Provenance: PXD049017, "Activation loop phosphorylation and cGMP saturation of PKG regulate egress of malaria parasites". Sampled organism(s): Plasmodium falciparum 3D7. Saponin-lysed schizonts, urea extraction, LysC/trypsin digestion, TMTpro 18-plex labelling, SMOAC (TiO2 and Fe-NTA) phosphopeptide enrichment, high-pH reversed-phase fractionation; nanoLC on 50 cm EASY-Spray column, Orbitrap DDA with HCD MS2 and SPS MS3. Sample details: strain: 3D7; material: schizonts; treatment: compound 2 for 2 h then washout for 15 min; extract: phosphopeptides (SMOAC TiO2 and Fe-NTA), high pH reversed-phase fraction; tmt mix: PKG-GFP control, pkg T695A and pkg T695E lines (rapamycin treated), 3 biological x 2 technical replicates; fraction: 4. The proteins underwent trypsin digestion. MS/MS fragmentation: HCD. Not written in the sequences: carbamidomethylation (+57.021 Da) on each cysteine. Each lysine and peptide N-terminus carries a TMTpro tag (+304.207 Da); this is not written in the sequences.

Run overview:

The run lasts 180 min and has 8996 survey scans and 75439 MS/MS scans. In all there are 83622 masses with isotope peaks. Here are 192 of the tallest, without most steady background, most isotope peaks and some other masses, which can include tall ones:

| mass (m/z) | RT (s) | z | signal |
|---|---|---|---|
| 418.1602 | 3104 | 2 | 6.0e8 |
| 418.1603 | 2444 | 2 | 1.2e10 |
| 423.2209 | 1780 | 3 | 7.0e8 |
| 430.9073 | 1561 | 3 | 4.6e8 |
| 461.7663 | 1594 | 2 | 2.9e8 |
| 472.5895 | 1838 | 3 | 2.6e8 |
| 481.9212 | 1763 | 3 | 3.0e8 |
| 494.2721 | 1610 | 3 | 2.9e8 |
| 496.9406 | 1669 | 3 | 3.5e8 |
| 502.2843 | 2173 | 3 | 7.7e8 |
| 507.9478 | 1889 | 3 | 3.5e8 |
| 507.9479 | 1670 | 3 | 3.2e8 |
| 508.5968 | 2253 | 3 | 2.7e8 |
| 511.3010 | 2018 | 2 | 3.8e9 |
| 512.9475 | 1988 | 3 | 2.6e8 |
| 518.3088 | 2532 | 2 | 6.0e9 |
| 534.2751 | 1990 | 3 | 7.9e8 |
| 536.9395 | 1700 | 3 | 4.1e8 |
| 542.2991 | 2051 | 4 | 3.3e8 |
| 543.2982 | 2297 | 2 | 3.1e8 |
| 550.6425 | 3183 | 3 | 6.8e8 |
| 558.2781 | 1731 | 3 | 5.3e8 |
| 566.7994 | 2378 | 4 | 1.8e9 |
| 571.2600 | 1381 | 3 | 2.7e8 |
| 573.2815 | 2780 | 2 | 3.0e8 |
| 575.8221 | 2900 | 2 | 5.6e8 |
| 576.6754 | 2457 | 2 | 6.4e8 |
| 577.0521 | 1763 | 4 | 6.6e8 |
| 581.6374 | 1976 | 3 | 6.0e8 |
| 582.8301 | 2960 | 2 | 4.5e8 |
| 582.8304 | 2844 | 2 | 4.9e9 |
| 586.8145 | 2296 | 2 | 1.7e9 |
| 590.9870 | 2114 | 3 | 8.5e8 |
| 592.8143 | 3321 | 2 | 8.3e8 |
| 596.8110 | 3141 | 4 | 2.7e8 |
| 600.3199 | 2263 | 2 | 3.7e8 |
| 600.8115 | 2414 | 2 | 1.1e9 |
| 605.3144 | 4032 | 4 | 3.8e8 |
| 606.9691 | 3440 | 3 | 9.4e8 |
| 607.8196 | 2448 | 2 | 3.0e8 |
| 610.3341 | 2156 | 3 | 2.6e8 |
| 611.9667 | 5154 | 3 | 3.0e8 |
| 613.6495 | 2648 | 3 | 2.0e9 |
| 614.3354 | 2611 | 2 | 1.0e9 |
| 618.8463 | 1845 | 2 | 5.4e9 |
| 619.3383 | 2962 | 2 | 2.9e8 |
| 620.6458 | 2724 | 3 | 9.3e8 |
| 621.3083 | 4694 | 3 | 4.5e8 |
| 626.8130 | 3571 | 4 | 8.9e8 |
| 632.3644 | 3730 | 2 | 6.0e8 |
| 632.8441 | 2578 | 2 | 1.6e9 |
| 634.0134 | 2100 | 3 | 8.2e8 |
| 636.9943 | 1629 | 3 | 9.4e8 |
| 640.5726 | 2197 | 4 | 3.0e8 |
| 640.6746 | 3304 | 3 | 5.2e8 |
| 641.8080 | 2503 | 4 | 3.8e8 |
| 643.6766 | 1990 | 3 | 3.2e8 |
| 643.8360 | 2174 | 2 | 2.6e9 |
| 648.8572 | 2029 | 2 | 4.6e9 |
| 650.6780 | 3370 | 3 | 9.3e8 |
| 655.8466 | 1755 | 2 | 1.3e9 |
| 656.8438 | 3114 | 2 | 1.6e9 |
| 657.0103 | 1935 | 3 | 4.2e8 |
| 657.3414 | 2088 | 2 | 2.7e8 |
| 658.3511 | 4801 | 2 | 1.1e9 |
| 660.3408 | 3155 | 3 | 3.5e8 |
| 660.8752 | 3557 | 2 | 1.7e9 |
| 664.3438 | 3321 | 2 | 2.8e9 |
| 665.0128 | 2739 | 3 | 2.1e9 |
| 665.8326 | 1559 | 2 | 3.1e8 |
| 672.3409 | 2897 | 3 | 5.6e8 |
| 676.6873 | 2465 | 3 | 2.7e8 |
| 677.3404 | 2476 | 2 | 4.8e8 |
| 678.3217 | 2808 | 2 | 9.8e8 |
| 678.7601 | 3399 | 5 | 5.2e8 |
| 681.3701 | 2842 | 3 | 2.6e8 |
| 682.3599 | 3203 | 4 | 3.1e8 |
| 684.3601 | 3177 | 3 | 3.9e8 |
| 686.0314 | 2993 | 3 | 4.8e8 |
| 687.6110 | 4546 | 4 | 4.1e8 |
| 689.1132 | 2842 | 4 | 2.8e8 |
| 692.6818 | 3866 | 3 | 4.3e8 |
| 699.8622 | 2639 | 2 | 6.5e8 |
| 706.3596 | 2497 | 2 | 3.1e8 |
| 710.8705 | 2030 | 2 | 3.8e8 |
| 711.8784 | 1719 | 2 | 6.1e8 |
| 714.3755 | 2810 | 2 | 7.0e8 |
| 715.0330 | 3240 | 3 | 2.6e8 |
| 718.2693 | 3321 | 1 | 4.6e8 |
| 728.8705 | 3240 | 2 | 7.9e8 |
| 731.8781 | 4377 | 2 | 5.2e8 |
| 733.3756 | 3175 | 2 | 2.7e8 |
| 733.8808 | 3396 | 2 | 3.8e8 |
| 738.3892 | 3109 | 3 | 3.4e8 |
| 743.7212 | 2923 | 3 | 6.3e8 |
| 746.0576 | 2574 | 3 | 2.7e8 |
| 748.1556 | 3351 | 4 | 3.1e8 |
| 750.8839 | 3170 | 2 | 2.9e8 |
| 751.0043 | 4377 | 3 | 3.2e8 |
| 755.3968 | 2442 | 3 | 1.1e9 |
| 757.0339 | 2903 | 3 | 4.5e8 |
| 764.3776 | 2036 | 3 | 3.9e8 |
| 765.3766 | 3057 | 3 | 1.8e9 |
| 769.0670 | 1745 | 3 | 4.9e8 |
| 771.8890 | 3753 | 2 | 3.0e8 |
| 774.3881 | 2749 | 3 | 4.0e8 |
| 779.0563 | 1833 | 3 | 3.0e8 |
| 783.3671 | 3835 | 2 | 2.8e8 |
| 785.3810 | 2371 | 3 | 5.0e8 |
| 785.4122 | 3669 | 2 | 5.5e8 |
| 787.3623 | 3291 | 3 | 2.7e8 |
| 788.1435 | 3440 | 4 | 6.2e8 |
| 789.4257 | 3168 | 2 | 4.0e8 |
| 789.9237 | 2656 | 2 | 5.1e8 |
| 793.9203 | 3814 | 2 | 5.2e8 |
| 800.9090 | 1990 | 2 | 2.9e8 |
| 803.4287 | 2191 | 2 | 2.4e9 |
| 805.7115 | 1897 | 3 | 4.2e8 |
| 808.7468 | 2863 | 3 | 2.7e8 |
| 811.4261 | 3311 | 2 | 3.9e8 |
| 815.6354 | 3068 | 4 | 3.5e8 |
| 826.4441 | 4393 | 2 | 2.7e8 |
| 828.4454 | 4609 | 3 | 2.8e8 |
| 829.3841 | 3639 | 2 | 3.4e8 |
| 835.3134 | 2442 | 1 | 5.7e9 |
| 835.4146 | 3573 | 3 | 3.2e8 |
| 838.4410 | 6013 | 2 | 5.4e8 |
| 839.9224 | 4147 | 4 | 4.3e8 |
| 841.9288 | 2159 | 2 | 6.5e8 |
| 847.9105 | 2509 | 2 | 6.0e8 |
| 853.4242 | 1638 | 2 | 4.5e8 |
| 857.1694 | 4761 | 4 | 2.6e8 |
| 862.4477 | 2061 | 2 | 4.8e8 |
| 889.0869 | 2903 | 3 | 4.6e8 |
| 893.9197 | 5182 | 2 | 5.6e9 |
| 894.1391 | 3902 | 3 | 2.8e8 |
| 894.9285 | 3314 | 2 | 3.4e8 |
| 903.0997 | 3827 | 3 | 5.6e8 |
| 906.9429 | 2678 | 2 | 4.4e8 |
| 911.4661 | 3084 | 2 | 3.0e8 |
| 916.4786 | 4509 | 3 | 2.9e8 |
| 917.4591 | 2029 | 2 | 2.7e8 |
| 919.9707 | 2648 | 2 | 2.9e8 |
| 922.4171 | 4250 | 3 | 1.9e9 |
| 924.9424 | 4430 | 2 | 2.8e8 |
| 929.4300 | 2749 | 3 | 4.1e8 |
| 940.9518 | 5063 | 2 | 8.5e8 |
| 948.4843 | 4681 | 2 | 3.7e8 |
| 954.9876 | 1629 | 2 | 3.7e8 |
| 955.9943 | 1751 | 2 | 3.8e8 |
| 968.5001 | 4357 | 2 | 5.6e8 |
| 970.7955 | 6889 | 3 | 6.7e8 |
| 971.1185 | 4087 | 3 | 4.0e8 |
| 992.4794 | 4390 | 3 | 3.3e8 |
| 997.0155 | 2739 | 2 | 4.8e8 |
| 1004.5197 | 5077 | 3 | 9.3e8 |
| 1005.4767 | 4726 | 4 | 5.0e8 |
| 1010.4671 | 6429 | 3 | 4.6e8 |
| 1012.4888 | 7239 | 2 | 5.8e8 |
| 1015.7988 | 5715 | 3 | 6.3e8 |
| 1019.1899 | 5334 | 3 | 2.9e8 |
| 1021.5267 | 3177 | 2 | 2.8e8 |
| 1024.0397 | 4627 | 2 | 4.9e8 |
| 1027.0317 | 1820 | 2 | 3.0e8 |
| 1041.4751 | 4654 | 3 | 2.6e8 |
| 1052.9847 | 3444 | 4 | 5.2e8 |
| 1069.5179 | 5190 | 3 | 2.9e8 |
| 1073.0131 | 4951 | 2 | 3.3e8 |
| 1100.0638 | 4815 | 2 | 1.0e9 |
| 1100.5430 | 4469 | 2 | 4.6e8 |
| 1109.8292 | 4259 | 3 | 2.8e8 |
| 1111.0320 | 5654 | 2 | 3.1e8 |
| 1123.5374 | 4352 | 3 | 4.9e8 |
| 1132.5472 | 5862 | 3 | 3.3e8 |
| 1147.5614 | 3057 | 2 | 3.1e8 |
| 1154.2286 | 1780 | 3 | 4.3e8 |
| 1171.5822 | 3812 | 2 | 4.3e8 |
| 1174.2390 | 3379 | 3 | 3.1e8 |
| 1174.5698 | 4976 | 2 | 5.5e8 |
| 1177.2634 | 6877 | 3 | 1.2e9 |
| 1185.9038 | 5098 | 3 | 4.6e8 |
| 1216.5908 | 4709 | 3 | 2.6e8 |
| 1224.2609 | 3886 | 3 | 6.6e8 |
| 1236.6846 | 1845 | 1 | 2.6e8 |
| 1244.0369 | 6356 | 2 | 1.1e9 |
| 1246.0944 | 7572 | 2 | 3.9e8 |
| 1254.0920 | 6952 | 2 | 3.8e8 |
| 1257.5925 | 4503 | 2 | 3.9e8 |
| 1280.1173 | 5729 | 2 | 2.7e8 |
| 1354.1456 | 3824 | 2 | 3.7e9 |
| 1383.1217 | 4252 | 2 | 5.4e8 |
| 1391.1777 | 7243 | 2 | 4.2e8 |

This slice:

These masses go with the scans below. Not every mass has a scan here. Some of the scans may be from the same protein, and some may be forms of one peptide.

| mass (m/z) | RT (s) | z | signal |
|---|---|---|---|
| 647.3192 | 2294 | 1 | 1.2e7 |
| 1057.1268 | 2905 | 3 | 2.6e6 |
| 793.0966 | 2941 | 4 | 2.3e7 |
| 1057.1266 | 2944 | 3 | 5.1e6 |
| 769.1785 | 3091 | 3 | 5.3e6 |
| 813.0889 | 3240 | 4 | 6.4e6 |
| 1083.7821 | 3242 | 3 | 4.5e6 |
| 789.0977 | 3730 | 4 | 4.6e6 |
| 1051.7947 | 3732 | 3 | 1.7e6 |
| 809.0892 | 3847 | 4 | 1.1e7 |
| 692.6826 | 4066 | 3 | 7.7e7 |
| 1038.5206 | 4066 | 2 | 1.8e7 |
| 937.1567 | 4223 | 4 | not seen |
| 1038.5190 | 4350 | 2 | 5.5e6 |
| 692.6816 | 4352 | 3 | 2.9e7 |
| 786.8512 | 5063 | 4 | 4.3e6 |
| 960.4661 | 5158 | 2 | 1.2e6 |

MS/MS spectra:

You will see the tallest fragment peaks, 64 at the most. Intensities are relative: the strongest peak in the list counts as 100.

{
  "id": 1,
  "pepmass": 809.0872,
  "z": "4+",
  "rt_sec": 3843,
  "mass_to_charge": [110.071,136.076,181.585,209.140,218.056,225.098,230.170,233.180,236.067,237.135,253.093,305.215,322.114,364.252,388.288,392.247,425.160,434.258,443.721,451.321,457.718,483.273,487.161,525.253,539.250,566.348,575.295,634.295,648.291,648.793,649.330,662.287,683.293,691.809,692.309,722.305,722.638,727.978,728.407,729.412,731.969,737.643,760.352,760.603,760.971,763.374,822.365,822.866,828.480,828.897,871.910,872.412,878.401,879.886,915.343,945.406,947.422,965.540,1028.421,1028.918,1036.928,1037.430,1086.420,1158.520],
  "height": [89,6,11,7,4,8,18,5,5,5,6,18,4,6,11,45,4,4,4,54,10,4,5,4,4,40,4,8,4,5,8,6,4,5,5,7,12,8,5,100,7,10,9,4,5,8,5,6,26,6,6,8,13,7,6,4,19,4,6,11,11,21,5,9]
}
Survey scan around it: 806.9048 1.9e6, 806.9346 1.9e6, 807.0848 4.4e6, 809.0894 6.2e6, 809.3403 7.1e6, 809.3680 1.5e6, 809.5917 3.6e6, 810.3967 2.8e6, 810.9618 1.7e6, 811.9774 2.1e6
Fragment matches: 451.321 -> y1+ | 566.348 -> y2+ | 729.412 -> y3+ | 828.480 -> y4+ | 965.540 -> y5+ | 483.273 -> y5++ | 392.247 -> b1+ | 649.330 -> b3+ | 763.374 -> b4+ | 878.401 -> b5+ | 575.295 -> y7-H3PO4++ | 871.910 -> y12-H3PO4++ | 947.422 -> b6-H3PO4+ | 1158.520 -> b8-H3PO4+ | 648.291 -> b9-H3PO4++ | 691.809 -> b10-H3PO4++ | 822.365 -> b12-H3PO4++ | 364.252 -> a1+ | 209.140 -> int(HV-CO) | 225.098 -> int(HS) | 237.135 -> int(HV) | 253.093 -> int(DH) | 487.161 -> int(PCND) | 110.071 -> imm(H) | 136.076 -> imm(Y) | 305.215 -> intact tag | 648.793 -> b9-H3PO4++ 13C | 692.309 -> b10-H3PO4++ 13C | 822.866 -> b12-H3PO4++ 13C | 872.412 -> y12-H3PO4++ 13C
Call: SPCNDS(ph)PNHSFNNMS(ph)DHVYDK (0.98)

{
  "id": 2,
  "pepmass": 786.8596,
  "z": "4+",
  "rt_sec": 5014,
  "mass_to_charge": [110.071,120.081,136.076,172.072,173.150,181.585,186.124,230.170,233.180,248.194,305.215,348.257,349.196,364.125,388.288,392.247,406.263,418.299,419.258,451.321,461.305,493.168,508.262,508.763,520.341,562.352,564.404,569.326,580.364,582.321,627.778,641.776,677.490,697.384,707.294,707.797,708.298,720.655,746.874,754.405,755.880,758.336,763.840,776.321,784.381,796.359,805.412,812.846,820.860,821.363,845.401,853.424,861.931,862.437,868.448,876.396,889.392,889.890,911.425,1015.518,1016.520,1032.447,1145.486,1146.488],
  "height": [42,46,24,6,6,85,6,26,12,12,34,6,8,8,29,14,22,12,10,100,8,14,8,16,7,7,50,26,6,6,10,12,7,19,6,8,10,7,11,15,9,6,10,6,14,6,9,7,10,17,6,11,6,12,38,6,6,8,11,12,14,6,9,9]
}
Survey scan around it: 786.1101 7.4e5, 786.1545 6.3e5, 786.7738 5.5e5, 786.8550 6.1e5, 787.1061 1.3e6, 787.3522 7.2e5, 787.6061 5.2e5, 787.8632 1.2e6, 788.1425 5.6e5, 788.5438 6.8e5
Fragment matches: 451.321 -> y1+ | 564.404 -> y2+ | 677.490 -> y3+ | 419.258 -> b1+ | 582.321 -> b2+ | 784.381 -> b4+ | 1145.486 -> b7+ | 641.776 -> b8++ | 707.294 -> b9++ | 763.840 -> b10++ | 820.860 -> b11++ | 889.392 -> b12++ | 110.071 -> imm(H) | 136.076 -> imm(Y) | 305.215 -> intact tag | 707.797 -> b9++ 13C | 708.298 -> b9++ 13C2 | 821.363 -> b11++ 13C | 889.890 -> b12++ 13C | 1146.488 -> b7+ 13C
Call: NYSDSCNHMINHIS(ph)S(ph)ENIIK (0.99)

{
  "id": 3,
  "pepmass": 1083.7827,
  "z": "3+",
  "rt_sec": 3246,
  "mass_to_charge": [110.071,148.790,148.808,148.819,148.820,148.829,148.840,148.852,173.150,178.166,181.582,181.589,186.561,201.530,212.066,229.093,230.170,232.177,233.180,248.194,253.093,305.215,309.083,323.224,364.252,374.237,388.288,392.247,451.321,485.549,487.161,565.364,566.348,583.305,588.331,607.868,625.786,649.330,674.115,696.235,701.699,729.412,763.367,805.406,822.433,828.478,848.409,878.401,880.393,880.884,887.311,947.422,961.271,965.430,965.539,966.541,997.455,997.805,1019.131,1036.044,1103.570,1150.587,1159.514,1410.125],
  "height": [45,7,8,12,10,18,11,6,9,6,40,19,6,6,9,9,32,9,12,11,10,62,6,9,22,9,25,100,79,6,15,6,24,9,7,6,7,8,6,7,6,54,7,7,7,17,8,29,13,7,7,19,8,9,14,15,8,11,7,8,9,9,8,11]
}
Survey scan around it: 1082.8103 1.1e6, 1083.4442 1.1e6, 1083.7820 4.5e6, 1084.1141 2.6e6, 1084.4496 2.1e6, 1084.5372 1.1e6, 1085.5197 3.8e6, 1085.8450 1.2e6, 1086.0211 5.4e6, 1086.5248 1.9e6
Fragment matches: 451.321 -> y1+ | 566.348 -> y2+ | 729.412 -> y3+ | 828.478 -> y4+ | 965.539 -> y5+ | 392.247 -> b1+ | 649.330 -> b3+ | 763.367 -> b4+ | 878.401 -> b5+ | 965.430 -> b6+ | 947.422 -> b6-H2O+ | 364.252 -> a1+ | 229.093 -> int(NN) | 253.093 -> int(DH) | 487.161 -> int(PCND) | 110.071 -> imm(H) | 305.215 -> intact tag | 966.541 -> y5+ 13C
Call: SPCNDSPNHS(ph)FNNM(ox)S(ph)DHVYDK (0.40); or SPCNDS(ph)PNHS(ph)FNNM(ox)SDHVYDK (0.40); or SPCNDS(ph)PNHSFNNM(ox)S(ph)DHVYDK (0.20)

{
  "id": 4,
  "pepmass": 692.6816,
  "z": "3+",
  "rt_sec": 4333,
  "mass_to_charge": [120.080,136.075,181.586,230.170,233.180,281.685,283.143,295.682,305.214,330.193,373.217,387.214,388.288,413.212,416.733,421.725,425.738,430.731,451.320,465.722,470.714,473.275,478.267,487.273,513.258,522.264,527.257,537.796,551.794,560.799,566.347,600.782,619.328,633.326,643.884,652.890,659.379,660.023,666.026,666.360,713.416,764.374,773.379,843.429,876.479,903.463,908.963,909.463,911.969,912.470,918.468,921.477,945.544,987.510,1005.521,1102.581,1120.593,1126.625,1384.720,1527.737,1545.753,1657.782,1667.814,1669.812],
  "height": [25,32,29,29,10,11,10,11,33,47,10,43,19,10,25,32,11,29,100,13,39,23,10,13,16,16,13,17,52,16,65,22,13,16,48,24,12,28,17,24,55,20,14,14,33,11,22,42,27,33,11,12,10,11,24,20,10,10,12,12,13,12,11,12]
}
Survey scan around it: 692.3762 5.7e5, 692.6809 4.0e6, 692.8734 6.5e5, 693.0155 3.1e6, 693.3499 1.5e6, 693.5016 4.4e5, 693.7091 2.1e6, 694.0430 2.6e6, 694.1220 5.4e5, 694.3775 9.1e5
Fragment matches: 451.320 -> y1+ | 566.347 -> y2+ | 713.416 -> y3+ | 876.479 -> y4+ | 1005.521 -> y5+ | 295.682 -> b2++ | 600.782 -> b7++ | 987.510 -> y5-H2O+ | 659.379 -> b3-H3PO4+ | 330.193 -> b3-H3PO4++ | 387.214 -> b4-H3PO4++ | 430.731 -> b5-H3PO4++ | 470.714 -> b5-H2O++ | 487.273 -> b6-H3PO4++ | 527.257 -> b6-H2O++ | 1102.581 -> b7-H3PO4+ | 551.794 -> b7-H3PO4++ | 633.326 -> b8-H3PO4++ | 1527.737 -> b10-H3PO4+ | 764.374 -> b10-H3PO4++ | 660.023 -> parent-H3PO4+++ | 120.080 -> imm(F) | 136.075 -> imm(Y) | 305.214 -> intact tag
Call: RES(ph)NSIEYFDK (0.99)

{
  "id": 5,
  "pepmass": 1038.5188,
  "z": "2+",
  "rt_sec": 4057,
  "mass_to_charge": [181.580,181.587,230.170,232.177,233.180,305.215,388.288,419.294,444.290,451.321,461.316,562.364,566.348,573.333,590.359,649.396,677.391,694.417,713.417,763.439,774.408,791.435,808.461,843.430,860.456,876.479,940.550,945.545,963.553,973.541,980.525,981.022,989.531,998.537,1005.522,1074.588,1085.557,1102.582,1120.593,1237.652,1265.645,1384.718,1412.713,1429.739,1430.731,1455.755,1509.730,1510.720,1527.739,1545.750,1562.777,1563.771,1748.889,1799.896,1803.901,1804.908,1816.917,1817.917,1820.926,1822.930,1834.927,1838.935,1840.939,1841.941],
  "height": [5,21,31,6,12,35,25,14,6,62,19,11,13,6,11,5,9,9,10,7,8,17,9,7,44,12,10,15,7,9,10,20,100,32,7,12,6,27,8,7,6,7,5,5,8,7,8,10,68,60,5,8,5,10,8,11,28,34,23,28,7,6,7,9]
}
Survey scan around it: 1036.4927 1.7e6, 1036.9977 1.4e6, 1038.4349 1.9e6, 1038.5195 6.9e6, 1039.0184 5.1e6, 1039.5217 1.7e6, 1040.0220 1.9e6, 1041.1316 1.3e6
The same neutral mass as scan 4, in a different charge state, but 5 min earlier. A modification may sit on another residue here, which would move the fragments between the two sites. Recurring here: that scan's y1+, y2+, y3+, y4+ and y5+.
Fragment matches: 451.321 -> y1+ | 566.348 -> y2+ | 713.417 -> y3+ | 876.479 -> y4+ | 1005.522 -> y5+ | 461.316 -> b1+ | 590.359 -> b2+ | 677.391 -> b3+ | 791.435 -> b4+ | 573.333 -> b2-NH3+ | 774.408 -> b4-NH3+ | 860.456 -> b5-H3PO4+ | 973.541 -> b6-H3PO4+ | 1102.582 -> b7-H3PO4+ | 1265.645 -> b8-H3PO4+ | 1412.713 -> b9-H3PO4+ | 1527.739 -> b10-H3PO4+ | 562.364 -> a2+ | 649.396 -> a3+ | 763.439 -> a4+ | 989.531 -> parent-H3PO4++ | 305.215 -> intact tag
Call: RESNS(ph)IEYFDK (0.99)

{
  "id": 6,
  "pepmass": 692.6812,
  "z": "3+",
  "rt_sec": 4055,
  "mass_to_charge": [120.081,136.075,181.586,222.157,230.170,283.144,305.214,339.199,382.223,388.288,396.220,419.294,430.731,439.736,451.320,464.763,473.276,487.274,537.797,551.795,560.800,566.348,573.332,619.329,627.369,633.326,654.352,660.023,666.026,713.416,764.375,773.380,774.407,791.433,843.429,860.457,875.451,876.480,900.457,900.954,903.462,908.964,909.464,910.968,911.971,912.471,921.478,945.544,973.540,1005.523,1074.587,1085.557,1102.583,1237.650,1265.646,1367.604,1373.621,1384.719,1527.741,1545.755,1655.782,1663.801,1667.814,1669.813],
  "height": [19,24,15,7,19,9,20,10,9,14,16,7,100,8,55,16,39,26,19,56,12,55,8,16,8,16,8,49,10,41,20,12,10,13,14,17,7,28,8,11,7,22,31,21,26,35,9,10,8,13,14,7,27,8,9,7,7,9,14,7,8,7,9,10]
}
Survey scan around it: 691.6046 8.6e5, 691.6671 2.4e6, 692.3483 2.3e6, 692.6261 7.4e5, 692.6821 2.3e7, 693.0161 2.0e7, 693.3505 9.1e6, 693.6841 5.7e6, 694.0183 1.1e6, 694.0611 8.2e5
Same precursor as scan 4, but 5 min earlier. A modification may sit on another residue here, which would move the fragments between the two sites. Shared peaks include scan 4's y1+, y2+, y3+, y4+ and y5+.
Fragment matches: 451.320 -> y1+ | 566.348 -> y2+ | 713.416 -> y3+ | 876.480 -> y4+ | 1005.523 -> y5+ | 339.199 -> b3++ | 791.433 -> b4+ | 396.220 -> b4++ | 573.332 -> b2-NH3+ | 774.407 -> b4-NH3+ | 860.457 -> b5-H3PO4+ | 430.731 -> b5-H3PO4++ | 973.540 -> b6-H3PO4+ | 487.274 -> b6-H3PO4++ | 1102.583 -> b7-H3PO4+ | 551.795 -> b7-H3PO4++ | 1265.646 -> b8-H3PO4+ | 633.326 -> b8-H3PO4++ | 1527.741 -> b10-H3PO4+ | 764.375 -> b10-H3PO4++ | 660.023 -> parent-H3PO4+++ | 120.081 -> imm(F) | 136.075 -> imm(Y) | 305.214 -> intact tag
Call: RESNS(ph)IEYFDK (0.99)

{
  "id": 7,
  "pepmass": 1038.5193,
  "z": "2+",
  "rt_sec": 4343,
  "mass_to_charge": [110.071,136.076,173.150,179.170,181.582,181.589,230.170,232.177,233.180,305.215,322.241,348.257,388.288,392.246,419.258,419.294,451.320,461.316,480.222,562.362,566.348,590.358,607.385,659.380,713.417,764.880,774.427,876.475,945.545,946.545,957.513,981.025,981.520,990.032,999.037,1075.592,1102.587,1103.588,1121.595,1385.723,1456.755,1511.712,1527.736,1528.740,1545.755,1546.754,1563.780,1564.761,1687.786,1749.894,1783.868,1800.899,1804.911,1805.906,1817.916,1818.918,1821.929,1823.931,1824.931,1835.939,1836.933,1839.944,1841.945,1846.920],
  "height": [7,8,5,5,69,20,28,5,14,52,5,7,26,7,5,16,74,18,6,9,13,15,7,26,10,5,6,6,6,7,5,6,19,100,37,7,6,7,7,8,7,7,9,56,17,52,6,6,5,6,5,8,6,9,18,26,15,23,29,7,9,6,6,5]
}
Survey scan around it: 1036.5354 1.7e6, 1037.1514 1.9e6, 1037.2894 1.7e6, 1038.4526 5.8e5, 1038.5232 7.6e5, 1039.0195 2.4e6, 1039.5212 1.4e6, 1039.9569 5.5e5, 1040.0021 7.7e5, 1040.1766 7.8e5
Same precursor as scan 5, but 5 min later. A modification may sit on another residue here, which would move the fragments between the two sites. Recurring here: scan 5's b1+, b2+, y1+, y2+, y3+ and y4+.
Fragment matches: 451.320 -> y1+ | 566.348 -> y2+ | 713.417 -> y3+ | 876.475 -> y4+ | 461.316 -> b1+ | 590.358 -> b2+ | 659.380 -> b3-H3PO4+ | 1102.587 -> b7-H3PO4+ | 1527.736 -> b10-H3PO4+ | 562.362 -> a2+ | 136.076 -> imm(Y) | 305.215 -> intact tag | 1103.588 -> b7-H3PO4+ 13C
Call: RES(ph)NSIEYFDK (0.65); or RESNS(ph)IEYFDK (0.30)

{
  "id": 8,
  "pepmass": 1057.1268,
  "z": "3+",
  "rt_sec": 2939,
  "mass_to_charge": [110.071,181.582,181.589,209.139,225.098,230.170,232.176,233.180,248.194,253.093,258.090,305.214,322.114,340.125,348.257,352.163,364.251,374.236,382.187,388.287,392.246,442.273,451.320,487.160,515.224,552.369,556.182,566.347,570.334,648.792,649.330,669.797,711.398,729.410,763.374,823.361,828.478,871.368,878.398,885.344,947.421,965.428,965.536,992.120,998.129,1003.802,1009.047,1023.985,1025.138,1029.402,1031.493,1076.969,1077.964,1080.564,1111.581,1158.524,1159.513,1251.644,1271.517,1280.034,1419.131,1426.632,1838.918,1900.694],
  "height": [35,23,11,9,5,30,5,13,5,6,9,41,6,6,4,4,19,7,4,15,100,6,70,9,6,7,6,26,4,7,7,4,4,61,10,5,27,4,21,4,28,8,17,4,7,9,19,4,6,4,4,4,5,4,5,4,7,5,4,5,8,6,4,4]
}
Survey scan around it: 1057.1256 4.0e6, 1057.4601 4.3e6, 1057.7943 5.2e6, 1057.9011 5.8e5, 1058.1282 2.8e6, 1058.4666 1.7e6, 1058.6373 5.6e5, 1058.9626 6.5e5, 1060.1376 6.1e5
Fragment matches: 451.320 -> y1+ | 566.347 -> y2+ | 729.410 -> y3+ | 828.478 -> y4+ | 965.536 -> y5+ | 1080.564 -> y6+ | 392.246 -> b1+ | 649.330 -> b3+ | 763.374 -> b4+ | 878.398 -> b5+ | 965.428 -> b6+ | 711.398 -> y3-H2O+ | 947.421 -> b6-H2O+ | 1158.524 -> b8-H2O+ | 364.251 -> a1+ | 225.098 -> int(DH-CO) | 253.093 -> int(DH) | 258.090 -> int(PC) | 322.114 -> int(SDH-H2O) | 340.125 -> int(SDH) | 352.163 -> int(DHV) | 487.160 -> int(PCND) | 515.224 -> int(DHVY) | 110.071 -> imm(H) | 305.214 -> intact tag
Call: SPCNDSPNHS(ph)FNNM(ox)SDHVYDK (0.45); or SPCNDS(ph)PNHSFNNM(ox)SDHVYDK (0.35); or SPCNDSPNHSFNNM(ox)S(ph)DHVYDK (0.15)

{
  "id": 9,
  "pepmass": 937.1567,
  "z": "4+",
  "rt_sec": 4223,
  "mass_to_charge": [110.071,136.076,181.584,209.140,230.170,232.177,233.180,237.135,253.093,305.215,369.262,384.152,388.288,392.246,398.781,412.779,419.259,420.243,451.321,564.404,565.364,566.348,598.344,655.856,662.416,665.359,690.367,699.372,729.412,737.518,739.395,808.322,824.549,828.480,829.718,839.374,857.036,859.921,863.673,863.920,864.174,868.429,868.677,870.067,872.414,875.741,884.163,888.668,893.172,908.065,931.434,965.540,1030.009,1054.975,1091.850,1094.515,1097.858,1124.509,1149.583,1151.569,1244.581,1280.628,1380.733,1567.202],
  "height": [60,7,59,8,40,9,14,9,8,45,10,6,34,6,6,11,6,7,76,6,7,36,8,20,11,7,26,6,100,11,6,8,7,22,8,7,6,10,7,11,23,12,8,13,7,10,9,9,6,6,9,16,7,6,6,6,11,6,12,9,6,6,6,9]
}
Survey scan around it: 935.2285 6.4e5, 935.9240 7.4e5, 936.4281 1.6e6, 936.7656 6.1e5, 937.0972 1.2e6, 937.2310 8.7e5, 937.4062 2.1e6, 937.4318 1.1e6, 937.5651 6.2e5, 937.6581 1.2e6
Compared with scan 1, the neutral mass is about 512.28 Da heavier. Shared peaks include that scan's y1+, y2+, y3+, y4+ and y5+.
Fragment matches: 451.321 -> y1+ | 566.348 -> y2+ | 729.412 -> y3+ | 828.480 -> y4+ | 965.540 -> y5+ | 737.518 -> b1+ | 369.262 -> b1++ | 824.549 -> b2+ | 412.779 -> b2++ | 598.344 -> b5++ | 655.856 -> b6++ | 1149.583 -> y7-H3PO4+ | 1280.628 -> y8-H3PO4+ | 690.367 -> b7-H3PO4++ | 209.140 -> int(HV-CO) | 237.135 -> int(HV) | 253.093 -> int(DH) | 110.071 -> imm(H) | 136.076 -> imm(Y) | 305.215 -> intact tag
Call: KSPCNDS(ph)PNHS(ph)FNNMS(ph)DHVYDK (0.95)

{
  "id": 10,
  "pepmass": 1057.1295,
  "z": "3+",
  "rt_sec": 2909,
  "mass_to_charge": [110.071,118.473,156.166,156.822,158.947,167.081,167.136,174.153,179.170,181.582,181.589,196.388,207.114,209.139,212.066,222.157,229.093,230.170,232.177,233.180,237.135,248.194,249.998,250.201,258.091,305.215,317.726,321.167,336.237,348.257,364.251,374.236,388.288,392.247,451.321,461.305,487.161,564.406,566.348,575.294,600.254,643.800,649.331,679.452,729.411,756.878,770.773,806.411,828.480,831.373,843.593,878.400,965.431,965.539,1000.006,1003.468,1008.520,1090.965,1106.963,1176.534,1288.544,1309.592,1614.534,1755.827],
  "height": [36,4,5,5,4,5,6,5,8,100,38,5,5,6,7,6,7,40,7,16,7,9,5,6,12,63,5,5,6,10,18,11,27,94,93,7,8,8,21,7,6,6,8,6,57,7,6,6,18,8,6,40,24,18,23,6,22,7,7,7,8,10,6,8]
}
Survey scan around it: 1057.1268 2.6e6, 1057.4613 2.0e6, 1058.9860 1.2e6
Compared with scan 1, this peptide measures about 63.95 Da lighter. The peaks in common include scan 1's b1+, b3+, b5+, y1+, y2+, y3+, y4+ and y5+.
Fragment matches: 451.321 -> y1+ | 566.348 -> y2+ | 729.411 -> y3+ | 828.480 -> y4+ | 965.539 -> y5+ | 392.247 -> b1+ | 649.331 -> b3+ | 878.400 -> b5+ | 965.431 -> b6+ | 1176.534 -> b8+ | 831.373 -> b12++ | 575.294 -> y7-H3PO4++ | 364.251 -> a1+ | 461.305 -> a2+ | 209.139 -> int(HV-CO) | 229.093 -> int(NN) | 237.135 -> int(HV) | 258.091 -> int(PC) | 487.161 -> int(PCND) | 110.071 -> imm(H) | 305.215 -> intact tag
Call: SPCNDSPNHSFNNM(ox)S(ph)DHVYDK (0.75); or SPCNDSPNHS(ph)FNNM(ox)SDHVYDK (0.25)

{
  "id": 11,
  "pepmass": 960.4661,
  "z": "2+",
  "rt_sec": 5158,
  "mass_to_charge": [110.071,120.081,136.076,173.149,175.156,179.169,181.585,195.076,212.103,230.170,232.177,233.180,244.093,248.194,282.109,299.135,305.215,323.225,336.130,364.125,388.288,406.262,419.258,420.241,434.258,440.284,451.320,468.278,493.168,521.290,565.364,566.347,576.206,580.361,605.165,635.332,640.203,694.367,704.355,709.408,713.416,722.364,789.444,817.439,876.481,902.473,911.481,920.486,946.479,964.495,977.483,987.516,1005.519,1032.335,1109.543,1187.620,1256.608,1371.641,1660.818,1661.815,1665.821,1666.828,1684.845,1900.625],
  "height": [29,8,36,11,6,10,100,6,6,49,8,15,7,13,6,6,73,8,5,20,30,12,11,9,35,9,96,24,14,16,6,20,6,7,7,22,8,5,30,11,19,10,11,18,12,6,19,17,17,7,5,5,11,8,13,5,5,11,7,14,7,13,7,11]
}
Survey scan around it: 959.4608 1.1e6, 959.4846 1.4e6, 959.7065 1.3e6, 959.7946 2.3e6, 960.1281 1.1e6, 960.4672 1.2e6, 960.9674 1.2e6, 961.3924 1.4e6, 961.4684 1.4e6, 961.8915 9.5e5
Against scan 6, this peptide measures about 156.10 Da lighter. The peaks in common include scan 6's y1+, y2+, y3+, y4+ and y5+. Moved by the same mass: that scan's b4+ to 635.332 (b3+ here).
Fragment matches: 451.320 -> y1+ | 566.347 -> y2+ | 713.416 -> y3+ | 876.481 -> y4+ | 1005.519 -> y5+ | 434.258 -> b1+ | 521.290 -> b2+ | 635.332 -> b3+ | 987.516 -> y5-H2O+ | 1187.620 -> y7-H3PO4+ | 704.355 -> b4-H3PO4+ | 817.439 -> b5-H3PO4+ | 946.479 -> b6-H3PO4+ | 1109.543 -> b7-H3PO4+ | 1256.608 -> b8-H3PO4+ | 1371.641 -> b9-H3PO4+ | 406.262 -> a1+ | 911.481 -> parent-H3PO4++ | 120.081 -> imm(F) | 136.076 -> imm(Y) | 305.215 -> intact tag
Call: ESNS(ph)IEYFDK (0.99)

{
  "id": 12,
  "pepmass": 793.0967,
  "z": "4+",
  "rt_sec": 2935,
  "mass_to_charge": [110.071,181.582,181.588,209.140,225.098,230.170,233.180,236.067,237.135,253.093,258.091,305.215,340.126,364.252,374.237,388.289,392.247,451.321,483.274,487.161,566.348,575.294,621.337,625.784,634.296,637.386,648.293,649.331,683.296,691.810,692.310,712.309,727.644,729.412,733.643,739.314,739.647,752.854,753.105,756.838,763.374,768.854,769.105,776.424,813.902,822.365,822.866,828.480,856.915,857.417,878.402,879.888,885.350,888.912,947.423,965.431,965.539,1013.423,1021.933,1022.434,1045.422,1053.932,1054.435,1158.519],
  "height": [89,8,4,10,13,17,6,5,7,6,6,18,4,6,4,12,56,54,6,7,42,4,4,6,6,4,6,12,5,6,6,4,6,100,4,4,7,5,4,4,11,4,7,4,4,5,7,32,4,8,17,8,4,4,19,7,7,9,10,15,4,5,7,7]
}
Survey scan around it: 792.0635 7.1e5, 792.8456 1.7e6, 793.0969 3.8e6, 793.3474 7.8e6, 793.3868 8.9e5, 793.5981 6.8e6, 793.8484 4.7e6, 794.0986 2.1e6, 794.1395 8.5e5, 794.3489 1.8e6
Compared with scan 1, this peptide measures about 63.96 Da lighter. The peaks in common include that scan's b4+, b5+, y1+, y2+, y3+, y4+, y5+ and y5++.
Fragment matches: 451.321 -> y1+ | 566.348 -> y2+ | 729.412 -> y3+ | 828.480 -> y4+ | 965.539 -> y5+ | 483.274 -> y5++ | 888.912 -> y12++ | 392.247 -> b1+ | 649.331 -> b3+ | 763.374 -> b4+ | 878.402 -> b5+ | 575.294 -> y7-H2O++ | 856.915 -> y12-CH4SO++ | 947.423 -> b6-H3PO4+ | 1158.519 -> b8-H3PO4+ | 648.293 -> b9-H3PO4++ | 691.810 -> b10-H3PO4++ | 822.365 -> b12-H3PO4++ | 1053.932 -> b16-H3PO4++ | 364.252 -> a1+ | 621.337 -> a3+ | 209.140 -> int(HV-CO) | 225.098 -> int(HS) | 237.135 -> int(HV) | 253.093 -> int(DH) | 258.091 -> int(PC) | 340.126 -> int(SDH) | 487.161 -> int(PCND) | 110.071 -> imm(H) | 305.215 -> intact tag | 692.310 -> b10-H3PO4++ 13C | 822.866 -> b12-H3PO4++ 13C | 857.417 -> y12-CH4SO++ 13C | 1054.435 -> b16-H3PO4++ 13C
Call: SPCNDS(ph)PNHSFNNM(ox)SDHVYDK (0.95)

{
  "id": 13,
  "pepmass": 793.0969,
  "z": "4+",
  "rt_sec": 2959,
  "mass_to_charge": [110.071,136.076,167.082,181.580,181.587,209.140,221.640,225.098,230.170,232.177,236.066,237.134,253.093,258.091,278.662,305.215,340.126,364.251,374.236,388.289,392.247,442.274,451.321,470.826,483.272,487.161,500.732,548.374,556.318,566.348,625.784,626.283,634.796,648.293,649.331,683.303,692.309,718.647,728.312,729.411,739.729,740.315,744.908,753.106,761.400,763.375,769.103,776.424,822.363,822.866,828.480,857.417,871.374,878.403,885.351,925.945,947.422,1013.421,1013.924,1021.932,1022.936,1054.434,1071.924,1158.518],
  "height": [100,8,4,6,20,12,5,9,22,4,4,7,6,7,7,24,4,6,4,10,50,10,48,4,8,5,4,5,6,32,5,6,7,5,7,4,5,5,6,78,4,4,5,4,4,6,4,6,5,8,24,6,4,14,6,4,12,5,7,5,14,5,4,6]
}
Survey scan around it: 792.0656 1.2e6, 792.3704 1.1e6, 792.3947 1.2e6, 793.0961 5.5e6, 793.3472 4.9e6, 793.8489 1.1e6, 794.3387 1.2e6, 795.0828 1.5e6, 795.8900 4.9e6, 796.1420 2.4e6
Same precursor as scan 12 and at about the same time. Recurring here: that scan's b3+, b4+, b5+, y1+, y2+, y3+, y4+ and y5++.
Fragment matches: 451.321 -> y1+ | 566.348 -> y2+ | 729.411 -> y3+ | 828.480 -> y4+ | 483.272 -> y5++ | 392.247 -> b1+ | 649.331 -> b3+ | 763.375 -> b4+ | 878.403 -> b5+ | 947.422 -> b6-H3PO4+ | 1158.518 -> b8-H3PO4+ | 648.293 -> b9-H3PO4++ | 822.363 -> b12-H3PO4++ | 364.251 -> a1+ | 209.140 -> int(HV-CO) | 225.098 -> int(HS) | 237.134 -> int(HV) | 253.093 -> int(DH) | 258.091 -> int(PC) | 340.126 -> int(SDH) | 487.161 -> int(PCND) | 110.071 -> imm(H) | 136.076 -> imm(Y) | 305.215 -> intact tag | 822.866 -> b12-H3PO4++ 13C
Call: SPCNDS(ph)PNHSFNNM(ox)SDHVYDK (0.98)

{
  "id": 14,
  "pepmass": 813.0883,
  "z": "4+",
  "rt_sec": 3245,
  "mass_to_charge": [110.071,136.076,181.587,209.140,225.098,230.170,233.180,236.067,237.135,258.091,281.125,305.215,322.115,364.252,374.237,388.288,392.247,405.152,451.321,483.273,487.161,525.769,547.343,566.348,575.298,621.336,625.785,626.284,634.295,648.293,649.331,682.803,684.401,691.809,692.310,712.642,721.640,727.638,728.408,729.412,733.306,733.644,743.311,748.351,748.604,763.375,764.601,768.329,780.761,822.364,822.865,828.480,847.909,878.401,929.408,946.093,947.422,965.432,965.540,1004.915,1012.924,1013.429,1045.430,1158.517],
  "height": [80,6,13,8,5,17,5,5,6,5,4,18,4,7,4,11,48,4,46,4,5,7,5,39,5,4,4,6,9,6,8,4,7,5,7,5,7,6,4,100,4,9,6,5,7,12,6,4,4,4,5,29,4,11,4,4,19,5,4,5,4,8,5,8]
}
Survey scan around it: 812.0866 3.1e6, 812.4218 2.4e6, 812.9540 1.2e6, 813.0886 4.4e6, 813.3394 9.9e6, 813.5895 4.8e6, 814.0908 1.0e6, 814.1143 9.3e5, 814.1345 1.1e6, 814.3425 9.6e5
Compared with scan 13, this peptide measures about 79.97 Da heavier. Recurring here: scan 13's b3+, b4+, b5+, y1+, y2+, y3+, y4+ and y5++.
Fragment matches: 451.321 -> y1+ | 566.348 -> y2+ | 729.412 -> y3+ | 828.480 -> y4+ | 965.540 -> y5+ | 483.273 -> y5++ | 392.247 -> b1+ | 649.331 -> b3+ | 763.375 -> b4+ | 878.401 -> b5+ | 575.298 -> y7-H3PO4++ | 947.422 -> b6-H3PO4+ | 1158.517 -> b8-H3PO4+ | 648.293 -> b9-H3PO4++ | 691.809 -> b10-H3PO4++ | 822.364 -> b12-H3PO4++ | 364.252 -> a1+ | 621.336 -> a3+ | 209.140 -> int(HV-CO) | 225.098 -> int(HS) | 237.135 -> int(HV) | 258.091 -> int(PC) | 487.161 -> int(PCND) | 110.071 -> imm(H) | 136.076 -> imm(Y) | 305.215 -> intact tag | 692.310 -> b10-H3PO4++ 13C | 822.865 -> b12-H3PO4++ 13C
Call: SPCNDS(ph)PNHSFNNM(ox)S(ph)DHVYDK (0.90); or SPCNDSPNHS(ph)FNNM(ox)S(ph)DHVYDK (0.05)

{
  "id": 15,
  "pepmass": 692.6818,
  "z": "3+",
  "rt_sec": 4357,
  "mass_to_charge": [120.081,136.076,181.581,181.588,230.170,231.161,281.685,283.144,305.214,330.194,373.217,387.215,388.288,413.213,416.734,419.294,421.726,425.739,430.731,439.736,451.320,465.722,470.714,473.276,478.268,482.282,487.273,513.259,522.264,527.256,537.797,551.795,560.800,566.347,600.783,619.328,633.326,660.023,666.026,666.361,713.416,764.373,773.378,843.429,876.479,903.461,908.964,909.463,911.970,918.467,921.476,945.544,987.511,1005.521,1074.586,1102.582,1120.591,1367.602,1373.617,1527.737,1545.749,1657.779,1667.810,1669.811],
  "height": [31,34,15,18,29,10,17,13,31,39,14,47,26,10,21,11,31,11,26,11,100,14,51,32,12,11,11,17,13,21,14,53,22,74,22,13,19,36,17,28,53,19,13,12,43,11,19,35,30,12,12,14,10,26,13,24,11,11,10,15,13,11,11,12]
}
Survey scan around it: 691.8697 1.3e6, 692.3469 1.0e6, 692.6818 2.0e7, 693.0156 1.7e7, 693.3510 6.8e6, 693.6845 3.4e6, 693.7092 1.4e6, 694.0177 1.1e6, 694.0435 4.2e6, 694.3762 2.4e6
Same neutral mass as scan 5, in a different charge state, but 5 min later. A modification may sit on another residue here, which would move the fragments between the two sites. The peaks in common include scan 5's y1+, y2+, y3+, y4+ and y5+.
Fragment matches: 451.320 -> y1+ | 566.347 -> y2+ | 713.416 -> y3+ | 876.479 -> y4+ | 1005.521 -> y5+ | 231.161 -> b1++ | 600.783 -> b7++ | 987.511 -> y5-H2O+ | 330.194 -> b3-H3PO4++ | 387.215 -> b4-H3PO4++ | 430.731 -> b5-H3PO4++ | 470.714 -> b5-H2O++ | 487.273 -> b6-H3PO4++ | 527.256 -> b6-H2O++ | 1102.582 -> b7-H3PO4+ | 551.795 -> b7-H3PO4++ | 633.326 -> b8-H3PO4++ | 1527.737 -> b10-H3PO4+ | 764.373 -> b10-H3PO4++ | 660.023 -> parent-H3PO4+++ | 120.081 -> imm(F) | 136.076 -> imm(Y) | 305.214 -> intact tag
Call: RES(ph)NSIEYFDK (0.99)

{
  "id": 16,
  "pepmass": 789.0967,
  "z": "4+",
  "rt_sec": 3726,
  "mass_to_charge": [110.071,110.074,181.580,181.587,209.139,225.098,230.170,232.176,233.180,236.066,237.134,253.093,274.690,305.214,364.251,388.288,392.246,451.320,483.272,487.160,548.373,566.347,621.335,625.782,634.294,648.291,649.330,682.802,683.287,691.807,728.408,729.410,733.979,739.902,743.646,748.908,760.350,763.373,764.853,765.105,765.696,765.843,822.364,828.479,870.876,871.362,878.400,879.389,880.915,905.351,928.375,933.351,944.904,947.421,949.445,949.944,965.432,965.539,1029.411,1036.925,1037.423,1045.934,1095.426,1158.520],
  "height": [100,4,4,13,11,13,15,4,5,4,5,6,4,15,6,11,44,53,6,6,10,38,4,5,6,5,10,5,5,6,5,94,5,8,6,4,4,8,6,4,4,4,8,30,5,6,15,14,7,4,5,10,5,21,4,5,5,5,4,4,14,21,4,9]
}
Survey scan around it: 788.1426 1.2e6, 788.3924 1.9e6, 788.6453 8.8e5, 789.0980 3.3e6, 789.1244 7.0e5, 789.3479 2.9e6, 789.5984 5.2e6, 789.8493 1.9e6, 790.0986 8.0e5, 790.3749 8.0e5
Compared with scan 1, the neutral mass is about 79.96 Da lighter. The peaks in common include that scan's b4+, b5+, y1+, y2+, y3+, y4+, y5+ and y5++.
Fragment matches: 451.320 -> y1+ | 566.347 -> y2+ | 729.410 -> y3+ | 828.479 -> y4+ | 965.539 -> y5+ | 483.272 -> y5++ | 880.915 -> y12++ | 949.445 -> y13++ | 392.246 -> b1+ | 649.330 -> b3+ | 763.373 -> b4+ | 878.400 -> b5+ | 928.375 -> b13++ | 947.421 -> b6-H3PO4+ | 1158.520 -> b8-H3PO4+ | 648.291 -> b9-H3PO4++ | 691.807 -> b10-H3PO4++ | 822.364 -> b12-H3PO4++ | 879.389 -> b13-H3PO4++ | 944.904 -> b14-H3PO4++ | 1045.934 -> b16-H3PO4++ | 364.251 -> a1+ | 621.335 -> a3+ | 209.139 -> int(HV-CO) | 225.098 -> int(HS) | 237.134 -> int(HV) | 253.093 -> int(DH) | 487.160 -> int(PCND) | 110.071 -> imm(H) | 305.214 -> intact tag | 949.944 -> y13++ 13C
Call: SPCNDS(ph)PNHSFNNMSDHVYDK (0.98)

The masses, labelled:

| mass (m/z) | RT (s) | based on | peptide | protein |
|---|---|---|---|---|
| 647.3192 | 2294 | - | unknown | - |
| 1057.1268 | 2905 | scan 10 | SPCNDSPNHSFNNM(ox)S(ph)DHVYDK (site uncertain) | Vacuolar protein sorting-associated protein 9, putative (Q8IAZ5) |
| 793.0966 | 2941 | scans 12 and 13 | SPCNDS(ph)PNHSFNNM(ox)SDHVYDK | Vacuolar protein sorting-associated protein 9, putative (Q8IAZ5) |
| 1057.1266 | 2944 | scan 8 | SPCNDSPNHS(ph)FNNM(ox)SDHVYDK (site uncertain) | Vacuolar protein sorting-associated protein 9, putative (Q8IAZ5) |
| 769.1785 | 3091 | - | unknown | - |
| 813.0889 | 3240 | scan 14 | SPCNDS(ph)PNHSFNNM(ox)S(ph)DHVYDK (site uncertain) | Vacuolar protein sorting-associated protein 9, putative (Q8IAZ5) |
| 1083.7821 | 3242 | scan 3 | SPCNDSPNHS(ph)FNNM(ox)S(ph)DHVYDK (site uncertain) | Vacuolar protein sorting-associated protein 9, putative (Q8IAZ5) |
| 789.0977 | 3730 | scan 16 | SPCNDS(ph)PNHSFNNMSDHVYDK | Vacuolar protein sorting-associated protein 9, putative (Q8IAZ5) |
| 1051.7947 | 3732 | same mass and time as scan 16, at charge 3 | SPCNDS(ph)PNHSFNNMSDHVYDK | Vacuolar protein sorting-associated protein 9, putative (Q8IAZ5) |
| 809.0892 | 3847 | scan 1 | SPCNDS(ph)PNHSFNNMS(ph)DHVYDK | Vacuolar protein sorting-associated protein 9, putative (Q8IAZ5) |
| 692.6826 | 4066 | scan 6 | RESNS(ph)IEYFDK | Vacuolar protein sorting-associated protein 9, putative (Q8IAZ5) |
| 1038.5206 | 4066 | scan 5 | RESNS(ph)IEYFDK | Vacuolar protein sorting-associated protein 9, putative (Q8IAZ5) |
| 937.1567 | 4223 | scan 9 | KSPCNDS(ph)PNHS(ph)FNNMS(ph)DHVYDK | Vacuolar protein sorting-associated protein 9, putative (Q8IAZ5) |
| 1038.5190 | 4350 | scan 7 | RES(ph)NSIEYFDK (site uncertain) | Vacuolar protein sorting-associated protein 9, putative (Q8IAZ5) |
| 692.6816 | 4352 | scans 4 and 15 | RES(ph)NSIEYFDK | Vacuolar protein sorting-associated protein 9, putative (Q8IAZ5) |
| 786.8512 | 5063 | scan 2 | NYSDSCNHMINHIS(ph)S(ph)ENIIK | Vacuolar protein sorting-associated protein 9, putative (Q8IAZ5) |
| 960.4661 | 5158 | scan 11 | ESNS(ph)IEYFDK | Vacuolar protein sorting-associated protein 9, putative (Q8IAZ5) |

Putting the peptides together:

- Scans 1, 2, 3, 4, 5, 6, 7, 8, 9, 10, 11, 12, 13, 14, 15 and 16: 5 peptides of Vacuolar protein sorting-associated protein 9, putative (PF3D7_0815800, Q8IAZ5). These scans cover residues 371-381, 404-423 and 615-636 of its 1833 residues.